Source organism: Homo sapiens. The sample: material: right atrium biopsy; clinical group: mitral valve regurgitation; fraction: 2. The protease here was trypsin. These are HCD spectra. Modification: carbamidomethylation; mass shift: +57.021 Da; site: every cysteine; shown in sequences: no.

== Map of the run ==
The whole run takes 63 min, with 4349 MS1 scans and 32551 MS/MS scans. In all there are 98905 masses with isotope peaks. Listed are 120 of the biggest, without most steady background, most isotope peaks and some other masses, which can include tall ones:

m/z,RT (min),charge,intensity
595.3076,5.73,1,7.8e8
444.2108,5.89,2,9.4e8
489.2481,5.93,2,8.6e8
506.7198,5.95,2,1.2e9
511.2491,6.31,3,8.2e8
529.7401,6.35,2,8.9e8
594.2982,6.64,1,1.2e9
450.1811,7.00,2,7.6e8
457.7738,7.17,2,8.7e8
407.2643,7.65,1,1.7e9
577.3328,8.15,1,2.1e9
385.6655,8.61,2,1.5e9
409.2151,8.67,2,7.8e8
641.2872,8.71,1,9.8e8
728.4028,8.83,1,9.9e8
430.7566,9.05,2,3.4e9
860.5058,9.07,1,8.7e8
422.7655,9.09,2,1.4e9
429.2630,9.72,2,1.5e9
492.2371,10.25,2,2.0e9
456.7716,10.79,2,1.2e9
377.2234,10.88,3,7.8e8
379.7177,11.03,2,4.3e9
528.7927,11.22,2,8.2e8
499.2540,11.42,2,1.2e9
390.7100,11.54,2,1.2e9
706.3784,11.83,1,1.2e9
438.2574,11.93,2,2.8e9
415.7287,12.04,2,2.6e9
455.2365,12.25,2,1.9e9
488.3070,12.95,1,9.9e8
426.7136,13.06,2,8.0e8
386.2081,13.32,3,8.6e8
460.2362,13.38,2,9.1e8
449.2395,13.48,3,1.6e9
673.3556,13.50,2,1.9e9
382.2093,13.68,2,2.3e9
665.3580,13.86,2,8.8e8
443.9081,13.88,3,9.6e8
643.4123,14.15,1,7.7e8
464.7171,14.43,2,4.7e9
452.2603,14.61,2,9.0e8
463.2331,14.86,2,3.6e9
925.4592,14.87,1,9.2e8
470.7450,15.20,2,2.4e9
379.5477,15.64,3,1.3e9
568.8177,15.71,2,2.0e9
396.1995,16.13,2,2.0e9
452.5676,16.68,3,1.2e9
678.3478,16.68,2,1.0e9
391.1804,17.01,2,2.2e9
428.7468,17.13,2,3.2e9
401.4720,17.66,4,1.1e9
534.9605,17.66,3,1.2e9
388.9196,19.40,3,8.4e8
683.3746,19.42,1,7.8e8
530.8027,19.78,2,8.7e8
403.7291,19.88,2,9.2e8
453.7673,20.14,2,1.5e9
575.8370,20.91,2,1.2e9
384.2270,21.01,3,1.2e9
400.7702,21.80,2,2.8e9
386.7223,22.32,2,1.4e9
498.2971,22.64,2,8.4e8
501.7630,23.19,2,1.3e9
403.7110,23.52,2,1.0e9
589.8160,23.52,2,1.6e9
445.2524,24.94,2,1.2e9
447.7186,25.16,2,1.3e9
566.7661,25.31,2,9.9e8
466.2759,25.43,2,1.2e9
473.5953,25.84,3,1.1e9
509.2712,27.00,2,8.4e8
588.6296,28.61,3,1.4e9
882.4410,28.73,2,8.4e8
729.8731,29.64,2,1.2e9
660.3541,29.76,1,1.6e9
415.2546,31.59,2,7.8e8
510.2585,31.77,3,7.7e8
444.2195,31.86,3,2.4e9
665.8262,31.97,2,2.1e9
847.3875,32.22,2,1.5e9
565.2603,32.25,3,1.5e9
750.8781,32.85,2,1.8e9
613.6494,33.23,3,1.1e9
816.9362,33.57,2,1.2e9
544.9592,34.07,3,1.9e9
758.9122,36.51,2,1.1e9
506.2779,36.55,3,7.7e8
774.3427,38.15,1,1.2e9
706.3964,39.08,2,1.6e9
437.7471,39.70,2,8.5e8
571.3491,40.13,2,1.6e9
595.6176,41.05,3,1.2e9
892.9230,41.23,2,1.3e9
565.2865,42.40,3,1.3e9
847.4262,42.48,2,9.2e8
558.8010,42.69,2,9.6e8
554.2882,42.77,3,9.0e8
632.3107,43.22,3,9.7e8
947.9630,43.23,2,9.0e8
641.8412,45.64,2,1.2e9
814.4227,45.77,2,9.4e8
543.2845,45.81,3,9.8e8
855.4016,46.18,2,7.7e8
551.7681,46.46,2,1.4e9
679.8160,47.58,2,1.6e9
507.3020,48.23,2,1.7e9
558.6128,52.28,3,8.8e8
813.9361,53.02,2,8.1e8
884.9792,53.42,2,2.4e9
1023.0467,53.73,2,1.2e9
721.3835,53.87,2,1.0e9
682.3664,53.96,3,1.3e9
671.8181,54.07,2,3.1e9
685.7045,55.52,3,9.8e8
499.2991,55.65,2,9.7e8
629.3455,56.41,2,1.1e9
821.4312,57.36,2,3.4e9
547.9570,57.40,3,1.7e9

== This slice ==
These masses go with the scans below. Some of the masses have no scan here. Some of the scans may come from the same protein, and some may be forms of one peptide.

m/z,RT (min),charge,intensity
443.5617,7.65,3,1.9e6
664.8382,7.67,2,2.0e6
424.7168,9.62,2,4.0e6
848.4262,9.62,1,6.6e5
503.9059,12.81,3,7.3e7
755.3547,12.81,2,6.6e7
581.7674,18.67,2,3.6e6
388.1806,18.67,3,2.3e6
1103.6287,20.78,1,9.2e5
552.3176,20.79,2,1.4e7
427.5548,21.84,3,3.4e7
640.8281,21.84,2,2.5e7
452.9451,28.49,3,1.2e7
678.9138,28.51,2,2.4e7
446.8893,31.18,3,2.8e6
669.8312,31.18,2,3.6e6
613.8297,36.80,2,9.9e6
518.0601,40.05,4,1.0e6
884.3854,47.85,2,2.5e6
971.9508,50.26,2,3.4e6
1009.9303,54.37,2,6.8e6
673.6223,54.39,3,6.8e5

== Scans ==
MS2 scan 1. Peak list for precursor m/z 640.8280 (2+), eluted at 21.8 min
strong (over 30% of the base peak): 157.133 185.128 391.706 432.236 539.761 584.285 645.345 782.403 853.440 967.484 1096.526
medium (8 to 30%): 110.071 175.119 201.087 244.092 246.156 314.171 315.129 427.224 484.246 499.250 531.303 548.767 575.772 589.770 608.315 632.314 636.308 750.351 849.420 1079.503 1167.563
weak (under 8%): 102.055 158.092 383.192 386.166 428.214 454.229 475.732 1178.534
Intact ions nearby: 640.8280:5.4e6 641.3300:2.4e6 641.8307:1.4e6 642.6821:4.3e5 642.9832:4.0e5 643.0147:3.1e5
Assigned peaks:
  175.119 y_1 +R
  246.156 y_2 +A
  432.236 y_3 +W
  531.303 y_4 +V
  645.345 y_5 +N
  782.403 y_6 +H
  391.706 y_6++
  853.440 y_7 +A
  427.224 y_7++
  967.484 y_8 +N
  484.246 y_8++
  1096.526 y_9 +E
  548.767 y_9++
  1167.563 y_10 +A
  584.285 y_10++
  185.128 b_2 +LA
  314.171 b_3 +E
  428.214 b_4 +N
  499.250 b_5 +A
  636.308 b_6 +H
  750.351 b_7 +N
  849.420 b_8 +V
  158.092 y_1-NH3
  383.192 y_6-NH3++
  475.732 y_8-NH3++
  1079.503 y_9-NH3
  539.761 y_9-H2O++
  575.772 y_10-NH3++
  157.133 a_2
  608.315 a_6
  632.314 p-NH3++
  201.087 AE internal
  244.092 EN internal
  315.129 AEN internal
  386.166 AENA internal
  102.055 imm E
  110.071 imm H
Peptide: LAENAHNVWAR
Reliability: very strong
Protein: Ryanodine receptor 2 (RYR2, Q92736)

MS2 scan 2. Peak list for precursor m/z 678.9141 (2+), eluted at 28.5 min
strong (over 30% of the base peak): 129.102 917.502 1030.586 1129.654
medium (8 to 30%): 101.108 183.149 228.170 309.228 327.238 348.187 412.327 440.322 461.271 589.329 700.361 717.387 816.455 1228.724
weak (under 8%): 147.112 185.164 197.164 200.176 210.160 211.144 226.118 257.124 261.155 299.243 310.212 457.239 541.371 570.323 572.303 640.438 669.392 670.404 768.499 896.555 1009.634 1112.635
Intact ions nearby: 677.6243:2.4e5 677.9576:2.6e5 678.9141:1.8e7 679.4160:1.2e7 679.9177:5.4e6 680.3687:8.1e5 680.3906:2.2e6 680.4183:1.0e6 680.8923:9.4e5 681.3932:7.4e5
Assigned peaks:
  147.112 y_1 +K
  261.155 y_2 +N
  348.187 y_3 +S
  461.271 y_4 +L
  589.329 y_5 +Q
  717.387 y_6 +Q
  816.455 y_7 +V
  917.502 y_8 +T
  1030.586 y_9 +I
  1129.654 y_10 +V
  1228.724 y_11 +V
  228.170 b_2 +KV
  327.238 b_3 +V
  440.322 b_4 +I
  541.371 b_5 +T
  640.438 b_6 +V
  768.499 b_7 +Q
  896.555 b_8 +Q
  1009.634 b_9 +L
  129.102 y_1-H2O
  572.303 y_5-NH3
  700.361 y_6-NH3
  1112.635 y_10-NH3
  210.160 b_2-H2O
  211.144 b_2-NH3
  309.228 b_3-H2O
  310.212 b_3-NH3
  101.108 a_1
  200.176 a_2
  299.243 a_3
  412.327 a_4
  670.404 p-NH3++
  257.124 QQ internal
  457.239 TVQQ internal
Peptide: KVVITVQQLSNK
Reliability: very strong
Protein: Rab GTPase-activating protein 1-like (RABGAP1L, Q5R372)

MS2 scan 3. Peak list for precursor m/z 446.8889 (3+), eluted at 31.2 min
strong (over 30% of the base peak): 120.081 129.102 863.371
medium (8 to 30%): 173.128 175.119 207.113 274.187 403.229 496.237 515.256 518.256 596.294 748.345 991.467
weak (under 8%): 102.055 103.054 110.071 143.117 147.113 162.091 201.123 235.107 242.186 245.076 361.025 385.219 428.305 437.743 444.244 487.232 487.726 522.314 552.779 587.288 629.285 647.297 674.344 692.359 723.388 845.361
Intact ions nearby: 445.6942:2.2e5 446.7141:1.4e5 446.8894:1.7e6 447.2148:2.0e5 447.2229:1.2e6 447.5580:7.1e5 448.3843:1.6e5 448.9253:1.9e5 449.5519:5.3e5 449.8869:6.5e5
Assigned peaks:
  175.119 y_1 +R
  274.187 y_2 +V
  403.229 y_3 +E
  518.256 y_4 +D
  647.297 y_5 +E
  748.345 y_6 +T
  863.371 y_7 +D
  991.467 y_8 +K
  496.237 y_8++
  552.779 y_9++ +L
  596.294 y_10++ +S
  235.107 b_2 +FS
  692.359 b_6
  385.219 y_3-H2O
  629.285 y_5-H2O
  845.361 y_7-H2O
  487.232 y_8-H2O++
  487.726 y_8-NH3++
  587.288 y_10-H2O++
  674.344 b_6-H2O
  207.113 a_2
  173.128 SL-CO internal
  201.123 SL internal
  242.186 LK internal
  245.076 ED internal
  444.244 SLKD internal
  102.055 imm E
  120.081 imm F
Peptide: FSLKDTEDEVR
Reliability: very strong
Protein: Ryanodine receptor 2 (RYR2, Q92736)

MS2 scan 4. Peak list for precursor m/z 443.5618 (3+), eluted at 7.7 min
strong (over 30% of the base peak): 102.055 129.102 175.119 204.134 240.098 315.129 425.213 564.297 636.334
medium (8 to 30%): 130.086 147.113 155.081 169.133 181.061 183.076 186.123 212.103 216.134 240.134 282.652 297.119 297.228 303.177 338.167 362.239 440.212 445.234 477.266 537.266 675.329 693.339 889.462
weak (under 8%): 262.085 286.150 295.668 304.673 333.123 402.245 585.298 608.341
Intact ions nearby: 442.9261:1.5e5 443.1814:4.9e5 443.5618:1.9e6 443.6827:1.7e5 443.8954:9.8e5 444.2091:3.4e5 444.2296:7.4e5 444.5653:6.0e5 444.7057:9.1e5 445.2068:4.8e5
Assigned peaks:
  147.113 y_1 +K
  362.239 y_3 +SK
  477.266 y_4 +D
  564.297 y_5 +S
  282.652 y_5++
  693.339 y_6 +E
  889.462 y_8 +PV
  445.234 y_8++
  183.076 b_2 +[-17.0265]-QA
  440.212 b_4 +EK
  537.266 b_5 +P
  636.334 b_6 +V
  129.102 y_1-H2O
  130.086 y_1-NH3
  675.329 y_6-H2O
  338.167 y_6-H2O++
  155.081 a_2
  608.341 a_6
  102.055 imm E
Peptide: [-17.0265]-QAEKPVESDSKK
Reliability: very strong
Protein: Ryanodine receptor 2 (RYR2, Q92736)

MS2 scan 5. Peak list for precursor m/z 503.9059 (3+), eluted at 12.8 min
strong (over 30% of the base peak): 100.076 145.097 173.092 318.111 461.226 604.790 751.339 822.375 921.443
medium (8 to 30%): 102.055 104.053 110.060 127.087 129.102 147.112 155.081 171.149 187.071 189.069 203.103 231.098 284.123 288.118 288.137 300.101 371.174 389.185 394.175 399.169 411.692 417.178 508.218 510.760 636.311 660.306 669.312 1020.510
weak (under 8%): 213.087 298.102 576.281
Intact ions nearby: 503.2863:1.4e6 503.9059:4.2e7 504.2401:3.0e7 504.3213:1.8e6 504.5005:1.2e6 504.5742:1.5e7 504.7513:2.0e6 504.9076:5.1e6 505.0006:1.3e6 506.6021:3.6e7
Assigned peaks:
  147.112 y_1 +K
  394.175 y_3 +CS
  508.218 y_4 +N
  636.311 y_5 +K
  751.339 y_6 +D
  822.375 y_7 +A
  411.692 y_7++
  921.443 y_8 +V
  461.226 y_8++
  1020.510 y_9 +V
  510.760 y_9++
  576.281 y_10++ +M
  604.790 y_11++ +G
  669.312 y_12++ +E
  173.092 b_2 +AT
  129.102 y_1-H2O
  660.306 y_12-H2O++
  155.081 b_2-H2O
  284.123 b_3-H2O
  145.097 a_2
  187.071 EG internal
  189.069 GM internal
  203.103 TE-CO internal
  213.087 TE-H2O internal
  231.098 TE internal
  288.118 TEG internal
  288.137 GMV internal
  300.101 EGM-H2O internal
  318.111 EGM internal
  417.178 EGMV internal
  102.055 imm E
  104.053 imm M
Peptide: ATEGMVVADKNCSK
Reliability: very strong
Protein: Proteasome subunit beta type-7 (PSMB7, Q99436)

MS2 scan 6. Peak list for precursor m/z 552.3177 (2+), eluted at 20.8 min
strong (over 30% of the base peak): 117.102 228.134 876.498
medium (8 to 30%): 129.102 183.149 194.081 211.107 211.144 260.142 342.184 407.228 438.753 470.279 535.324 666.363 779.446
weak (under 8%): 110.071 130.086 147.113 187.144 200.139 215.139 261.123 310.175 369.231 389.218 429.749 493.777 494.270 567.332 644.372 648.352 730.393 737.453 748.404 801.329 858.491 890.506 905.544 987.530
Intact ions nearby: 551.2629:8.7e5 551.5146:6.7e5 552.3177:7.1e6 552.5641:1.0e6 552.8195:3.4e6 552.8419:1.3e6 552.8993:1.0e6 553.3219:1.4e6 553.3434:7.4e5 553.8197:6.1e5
Assigned peaks:
  147.113 y_1 +K
  310.175 y_2 +Y
  407.228 y_3 +P
  535.324 y_4 +K
  666.363 y_5 +M
  779.446 y_6 +L
  876.498 y_7 +P
  438.753 y_7++
  228.134 b_2 +VQ
  129.102 y_1-H2O
  130.086 y_1-NH3
  987.530 y_8-NH3
  494.270 y_8-NH3++
  211.107 b_2-NH3
  389.218 b_7-NH3++
  200.139 a_2
  183.149 PL-CO internal
  211.144 PL internal
  260.142 MK internal
  261.123 PY internal
  342.184 PLM internal
  470.279 PLMK internal
  567.332 PLMKP internal
  730.393 PLMKPY internal
Peptide: VQPLMKPYK
Reliability: very strong
Protein: Ryanodine receptor 2 (RYR2, Q92736)

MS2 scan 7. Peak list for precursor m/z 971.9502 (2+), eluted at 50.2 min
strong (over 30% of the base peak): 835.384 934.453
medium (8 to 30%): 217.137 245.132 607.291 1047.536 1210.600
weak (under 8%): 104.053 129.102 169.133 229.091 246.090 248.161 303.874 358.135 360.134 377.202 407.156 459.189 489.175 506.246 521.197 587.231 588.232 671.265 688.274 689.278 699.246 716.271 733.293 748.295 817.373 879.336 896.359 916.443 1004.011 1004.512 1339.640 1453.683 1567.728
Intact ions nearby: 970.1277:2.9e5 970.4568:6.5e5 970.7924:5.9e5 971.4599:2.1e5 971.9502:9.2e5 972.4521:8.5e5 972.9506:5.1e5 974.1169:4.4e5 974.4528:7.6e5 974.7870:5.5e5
Assigned peaks:
  248.161 y_2 +TK
  377.202 y_3 +E
  506.246 y_4 +E
  607.291 y_5 +T
  835.384 y_7 +PM
  934.453 y_8 +V
  1047.536 y_9 +I
  1210.600 y_10 +Y
  1339.640 y_11 +E
  1453.683 y_12 +N
  1567.728 y_13 +N
  245.132 b_2 +LM
  733.293 b_6
  896.359 b_7 +Y
  129.102 y_1-H2O
  817.373 y_7-H2O
  916.443 y_8-H2O
  587.231 b_5-NH3
  716.271 b_6-NH3
  879.336 b_7-NH3
  217.137 a_2
  229.091 NN internal
  246.090 MN internal
  358.135 NNE internal
  360.134 MNN internal
  407.156 NEY internal
  459.189 PMTE internal
  489.175 MNNE internal
  521.197 NNEY internal
  588.232 PMTEE internal
  689.278 PMTEET internal
  104.053 imm M
Peptide: LMMNNEYIVPMTEETK
Reliability: very strong
Protein: Ryanodine receptor 2 (RYR2, Q92736)

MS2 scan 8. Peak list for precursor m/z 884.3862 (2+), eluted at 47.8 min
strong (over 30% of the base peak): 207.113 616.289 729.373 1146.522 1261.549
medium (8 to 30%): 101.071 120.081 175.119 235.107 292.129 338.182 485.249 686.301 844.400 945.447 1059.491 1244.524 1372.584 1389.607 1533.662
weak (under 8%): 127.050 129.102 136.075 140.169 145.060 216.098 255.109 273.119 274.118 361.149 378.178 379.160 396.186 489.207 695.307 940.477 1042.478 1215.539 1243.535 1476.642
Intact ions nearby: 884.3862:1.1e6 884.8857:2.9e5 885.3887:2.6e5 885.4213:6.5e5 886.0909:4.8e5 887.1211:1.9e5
Assigned peaks:
  175.119 y_1 +R
  338.182 y_2 +Y
  485.249 y_3 +F
  616.289 y_4 +M
  729.373 y_5 +I
  844.400 y_6 +D
  945.447 y_7 +T
  1059.491 y_8 +N
  1146.522 y_9 +S
  1261.549 y_10 +N[+0.9840]
  1389.607 y_11 +Q
  695.307 y_11++
  1476.642 y_12 +S
  1533.662 y_13 +G
  235.107 b_2 +SF
  292.129 b_3 +G
  379.160 b_4 +S
  1243.535 y_10-H2O
  1244.524 y_10-NH3
  1372.584 y_11-NH3
  686.301 y_11-H2O++
  274.118 b_3-H2O
  361.149 b_4-H2O
  489.207 b_5-H2O
  207.113 a_2
  127.050 GS-H2O internal
  145.060 GS internal
  216.098 SQ internal
  255.109 GSQ-H2O internal
  273.119 GSQ internal
  101.071 imm Q
  120.081 imm F
  136.075 imm Y
Peptide: SFGSQN[+0.9840]SNTDIMFYR
Reliability: very strong
Protein: Ryanodine receptor 2 (RYR2, Q92736)

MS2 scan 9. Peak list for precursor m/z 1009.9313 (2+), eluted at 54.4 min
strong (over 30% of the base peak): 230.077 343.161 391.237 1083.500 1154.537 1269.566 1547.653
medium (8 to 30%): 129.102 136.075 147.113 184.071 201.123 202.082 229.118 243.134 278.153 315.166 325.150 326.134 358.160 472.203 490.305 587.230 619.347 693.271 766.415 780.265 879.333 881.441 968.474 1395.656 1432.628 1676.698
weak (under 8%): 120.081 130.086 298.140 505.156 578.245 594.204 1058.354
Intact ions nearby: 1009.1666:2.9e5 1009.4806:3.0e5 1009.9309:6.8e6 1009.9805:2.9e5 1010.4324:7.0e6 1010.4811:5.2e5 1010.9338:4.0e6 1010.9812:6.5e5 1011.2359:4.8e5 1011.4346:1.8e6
Assigned peaks:
  147.113 y_1 +K
  278.153 y_2 +M
  391.237 y_3 +L
  490.305 y_4 +V
  619.347 y_5 +E
  766.415 y_6 +F
  881.441 y_7 +D
  968.474 y_8 +S
  1083.500 y_9 +D
  1154.537 y_10 +A
  1269.566 y_11 +D
  1432.628 y_12 +Y
  1547.653 y_13 +D
  1676.698 y_14 +E
  230.077 b_2 +ND
  343.161 b_3 +L
  472.203 b_4 +E
  587.230 b_5 +D
  129.102 y_1-H2O
  130.086 y_1-NH3
  325.150 b_3-H2O
  326.134 b_3-NH3
  202.082 a_2
  315.166 a_3
  201.123 DL-CO internal
  229.118 DL internal
  243.134 LE internal
  358.160 DLE internal
  120.081 imm F
  136.075 imm Y
Peptide: NDLEDYDADSDFEVLMK
Reliability: very strong
Protein: Ryanodine receptor 2 (RYR2, Q92736)

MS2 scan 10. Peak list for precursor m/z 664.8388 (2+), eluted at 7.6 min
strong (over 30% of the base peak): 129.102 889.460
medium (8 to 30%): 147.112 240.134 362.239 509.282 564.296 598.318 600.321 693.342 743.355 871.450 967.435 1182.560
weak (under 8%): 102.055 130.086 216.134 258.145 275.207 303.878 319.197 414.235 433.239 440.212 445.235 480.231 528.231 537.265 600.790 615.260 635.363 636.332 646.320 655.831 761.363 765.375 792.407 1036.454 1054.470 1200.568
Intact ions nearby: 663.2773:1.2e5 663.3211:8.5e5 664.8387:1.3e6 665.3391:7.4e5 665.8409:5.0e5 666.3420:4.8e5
Same neutral mass as scan 4, at another charge and at about the same time. Shared peaks include scan 4's b_5, b_6, y_1, y_3, y_5, y_6, y_8 and y_8++.
Assigned peaks:
  147.112 y_1 +K
  275.207 y_2 +K
  362.239 y_3 +S
  564.296 y_5 +SD
  693.342 y_6 +E
  792.407 y_7 +V
  889.460 y_8 +P
  445.235 y_8++
  509.282 y_9++ +K
  440.212 b_4
  537.265 b_5 +P
  636.332 b_6 +V
  765.375 b_7 +E
  967.435 b_9 +SD
  1054.470 b_10 +S
  1182.560 b_11 +K
  129.102 y_1-H2O
  130.086 y_1-NH3
  871.450 y_8-H2O
  600.321 y_11-H2O++
  1036.454 b_10-H2O
  655.831 p-H2O++
  216.134 SK internal
  240.134 EK-H2O internal
  258.145 EK internal
  528.231 PVESD internal
  615.260 PVESDS internal
  102.055 imm E
Peptide: [-17.0265]-QAEKPVESDSKK
Reliability: very strong
Protein: Ryanodine receptor 2 (RYR2, Q92736)

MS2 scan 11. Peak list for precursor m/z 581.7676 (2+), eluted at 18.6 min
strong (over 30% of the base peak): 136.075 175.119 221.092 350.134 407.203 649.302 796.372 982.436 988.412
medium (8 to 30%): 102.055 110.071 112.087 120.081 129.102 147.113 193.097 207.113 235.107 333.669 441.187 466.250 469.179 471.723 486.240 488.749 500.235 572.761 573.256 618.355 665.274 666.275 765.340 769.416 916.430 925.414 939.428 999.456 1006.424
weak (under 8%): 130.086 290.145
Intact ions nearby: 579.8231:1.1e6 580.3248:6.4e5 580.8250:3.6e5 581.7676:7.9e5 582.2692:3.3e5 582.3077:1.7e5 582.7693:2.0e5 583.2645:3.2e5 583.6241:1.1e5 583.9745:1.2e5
Assigned peaks:
  175.119 y_1 +R
  290.145 y_2 +D
  333.669 y_5++ +YGR
  407.203 y_6++ +F
  471.723 y_7++ +E
  999.456 y_8 +G
  500.235 y_8++
  221.092 b_2 +YG
  350.134 b_3 +E
  988.412 b_8
  486.240 y_4-NH3
  649.302 y_5-NH3
  796.372 y_6-NH3
  925.414 y_7-NH3
  982.436 y_8-NH3
  193.097 a_2
  572.761 p-H2O++
  573.256 p-NH3++
  102.055 imm E
  112.087 imm R-NH3
  120.081 imm F
  136.075 imm Y
Peptide: YGEFYGRDR
Reliability: very strong
Protein: Ryanodine receptor 2 (RYR2, Q92736)

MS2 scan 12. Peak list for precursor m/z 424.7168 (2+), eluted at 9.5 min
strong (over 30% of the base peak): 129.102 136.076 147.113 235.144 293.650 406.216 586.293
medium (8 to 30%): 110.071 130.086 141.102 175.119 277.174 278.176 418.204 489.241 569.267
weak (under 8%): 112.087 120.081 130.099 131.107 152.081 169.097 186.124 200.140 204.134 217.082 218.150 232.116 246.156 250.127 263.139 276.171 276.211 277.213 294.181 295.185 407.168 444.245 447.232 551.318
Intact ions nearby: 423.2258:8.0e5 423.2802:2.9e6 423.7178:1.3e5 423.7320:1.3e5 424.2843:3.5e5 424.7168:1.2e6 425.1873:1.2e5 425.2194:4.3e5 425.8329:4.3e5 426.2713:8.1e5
Assigned peaks:
  175.119 y_1 +R
  418.204 y_3 +NE
  489.241 y_4 +A
  586.293 y_5 +P
  293.650 y_5++
  263.139 b_2 +VY
  569.267 y_5-NH3
  235.144 a_2
  141.102 PA-CO internal
  169.097 PA internal
  112.087 imm R-NH3
  136.076 imm Y
Peptide: VYPANER
Reliability: strong
Protein: Rab GTPase-activating protein 1-like (RABGAP1L, Q5R372)

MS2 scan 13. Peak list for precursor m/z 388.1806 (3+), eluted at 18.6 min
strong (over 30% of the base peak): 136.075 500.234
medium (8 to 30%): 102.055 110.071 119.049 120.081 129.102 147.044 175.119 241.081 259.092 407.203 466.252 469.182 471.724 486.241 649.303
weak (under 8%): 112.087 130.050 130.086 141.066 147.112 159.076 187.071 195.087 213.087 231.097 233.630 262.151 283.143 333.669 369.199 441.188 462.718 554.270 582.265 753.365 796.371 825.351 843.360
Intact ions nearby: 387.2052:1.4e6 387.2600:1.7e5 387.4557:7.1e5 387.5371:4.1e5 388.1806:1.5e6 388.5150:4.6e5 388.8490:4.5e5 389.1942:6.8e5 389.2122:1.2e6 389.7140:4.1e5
Same neutral mass as scan 11, at another charge and at about the same time. The peaks in common include scan 11's y_1, y_5++, y_6++, y_7++ and y_8++.
Assigned peaks:
  175.119 y_1 +R
  333.669 y_5++
  407.203 y_6++ +F
  471.724 y_7++ +E
  500.234 y_8++ +G
  486.241 y_4-NH3
  649.303 y_5-NH3
  796.371 y_6-NH3
  462.718 y_7-H2O++
  159.076 GE-CO internal
  187.071 GE internal
  102.055 imm E
  112.087 imm R-NH3
  120.081 imm F
  136.075 imm Y
Peptide: YGEFYGRDR
Reliability: very strong
Protein: Ryanodine receptor 2 (RYR2, Q92736)

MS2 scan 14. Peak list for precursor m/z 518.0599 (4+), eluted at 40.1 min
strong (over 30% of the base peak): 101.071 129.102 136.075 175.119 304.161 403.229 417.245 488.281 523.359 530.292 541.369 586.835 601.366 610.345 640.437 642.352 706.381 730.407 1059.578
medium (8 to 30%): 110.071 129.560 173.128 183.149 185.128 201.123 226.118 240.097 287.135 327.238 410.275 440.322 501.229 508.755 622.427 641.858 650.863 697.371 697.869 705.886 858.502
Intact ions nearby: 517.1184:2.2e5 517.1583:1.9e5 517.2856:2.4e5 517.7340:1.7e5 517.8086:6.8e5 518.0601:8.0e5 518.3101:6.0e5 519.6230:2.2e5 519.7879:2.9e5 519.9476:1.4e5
Assigned peaks:
  175.119 y_1 +R
  304.161 y_2 +E
  417.245 y_3 +I
  488.281 y_4 +A
  601.366 y_5 +L
  730.407 y_6 +E
  858.502 y_7 +K
  1059.578 y_9 +SN
  530.292 y_9++
  586.835 y_10++ +L
  650.863 y_11++ +Q
  327.238 b_3 +KVV
  440.322 b_4 +I
  541.369 b_5 +T
  640.437 b_6 +V
  287.135 y_2-NH3
  641.858 y_11-H2O++
  642.352 y_11-NH3++
  705.886 y_12-H2O++
  706.381 y_12-NH3++
  523.359 b_5-H2O
  622.427 b_6-H2O
  173.128 TV-CO internal
  185.128 LA internal
  201.123 TV internal
  101.071 imm Q
Peptide: KVVITVQQLSNKELAIER isolated at M+1
Reliability: very strong
Protein: Rab GTPase-activating protein 1-like (RABGAP1L, Q5R372)

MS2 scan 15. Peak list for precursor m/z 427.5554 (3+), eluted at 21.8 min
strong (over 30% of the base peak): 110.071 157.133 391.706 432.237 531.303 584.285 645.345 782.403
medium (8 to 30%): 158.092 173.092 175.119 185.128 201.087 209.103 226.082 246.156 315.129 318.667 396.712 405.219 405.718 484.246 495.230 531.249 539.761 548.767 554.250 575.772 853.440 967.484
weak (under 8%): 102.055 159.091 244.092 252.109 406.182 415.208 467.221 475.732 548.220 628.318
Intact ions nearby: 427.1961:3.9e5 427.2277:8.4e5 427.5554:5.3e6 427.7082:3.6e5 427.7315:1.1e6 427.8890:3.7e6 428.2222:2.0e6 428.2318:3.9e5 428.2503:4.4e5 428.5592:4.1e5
The same neutral mass as scan 1, at another charge and at about the same time. Shared peaks include scan 1's y_5, y_6, y_6++, y_7, y_8, y_8++, y_9++ and y_10++.
Assigned peaks:
  175.119 y_1 +R
  246.156 y_2 +A
  432.237 y_3 +W
  531.303 y_4 +V
  645.345 y_5 +N
  782.403 y_6 +H
  391.706 y_6++
  853.440 y_7 +A
  967.484 y_8 +N
  484.246 y_8++
  548.767 y_9++ +E
  584.285 y_10++ +A
  185.128 b_2 +LA
  158.092 y_1-NH3
  415.208 y_3-NH3
  628.318 y_5-NH3
  475.732 y_8-NH3++
  539.761 y_9-H2O++
  575.772 y_10-NH3++
  157.133 a_2
  173.092 AE-CO internal
  201.087 AE internal
  209.103 AH internal
  226.082 EN-H2O internal
  244.092 EN internal
  252.109 HN internal
  315.129 AEN internal
  102.055 imm E
  110.071 imm H
  159.091 imm W
Peptide: LAENAHNVWAR
Reliability: very strong
Protein: Ryanodine receptor 2 (RYR2, Q92736)

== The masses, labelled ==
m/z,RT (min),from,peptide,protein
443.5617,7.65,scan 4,[-17.0265]-QAEKPVESDSKK,RYR2
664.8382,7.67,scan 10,[-17.0265]-QAEKPVESDSKK,RYR2
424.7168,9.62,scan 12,VYPANER,RABGAP1L
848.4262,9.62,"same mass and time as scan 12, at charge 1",VYPANER,RABGAP1L
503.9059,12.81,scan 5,ATEGMVVADKNCSK,PSMB7
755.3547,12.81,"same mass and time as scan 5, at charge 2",ATEGMVVADKNCSK,PSMB7
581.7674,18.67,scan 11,YGEFYGRDR,RYR2
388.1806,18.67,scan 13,YGEFYGRDR,RYR2
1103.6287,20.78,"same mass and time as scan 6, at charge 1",VQPLMKPYK,RYR2
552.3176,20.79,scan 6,VQPLMKPYK,RYR2
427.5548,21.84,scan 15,LAENAHNVWAR,RYR2
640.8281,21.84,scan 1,LAENAHNVWAR,RYR2
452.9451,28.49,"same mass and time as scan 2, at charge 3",KVVITVQQLSNK,RABGAP1L
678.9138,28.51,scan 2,KVVITVQQLSNK,RABGAP1L
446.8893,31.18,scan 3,FSLKDTEDEVR,RYR2
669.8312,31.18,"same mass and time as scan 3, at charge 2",FSLKDTEDEVR,RYR2
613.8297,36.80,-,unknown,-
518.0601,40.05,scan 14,KVVITVQQLSNKELAIER isolated at M+1,RABGAP1L
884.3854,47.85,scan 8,SFGSQN[+0.9840]SNTDIMFYR,RYR2
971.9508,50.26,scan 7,LMMNNEYIVPMTEETK,RYR2
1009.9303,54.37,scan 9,NDLEDYDADSDFEVLMK,RYR2
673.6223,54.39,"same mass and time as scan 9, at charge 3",NDLEDYDADSDFEVLMK,RYR2

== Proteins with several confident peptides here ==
- Scans 1, 3, 4, 6, 7, 8, 9, 10, 11, 13 and 15: 8 peptides of Ryanodine receptor 2 (RYR2, Q92736). These scans cover residues 999-1009, 1289-1303, 1332-1348, 1719-1734, 2043-2054, 2753-2761, 3496-3506 and 4657-4665 of its 4967 residues.
- Scans 2, 12 and 14: 3 peptides of Rab GTPase-activating protein 1-like (RABGAP1L, Q5R372). These scans cover residues 312-329 and 416-422 of its 815 residues.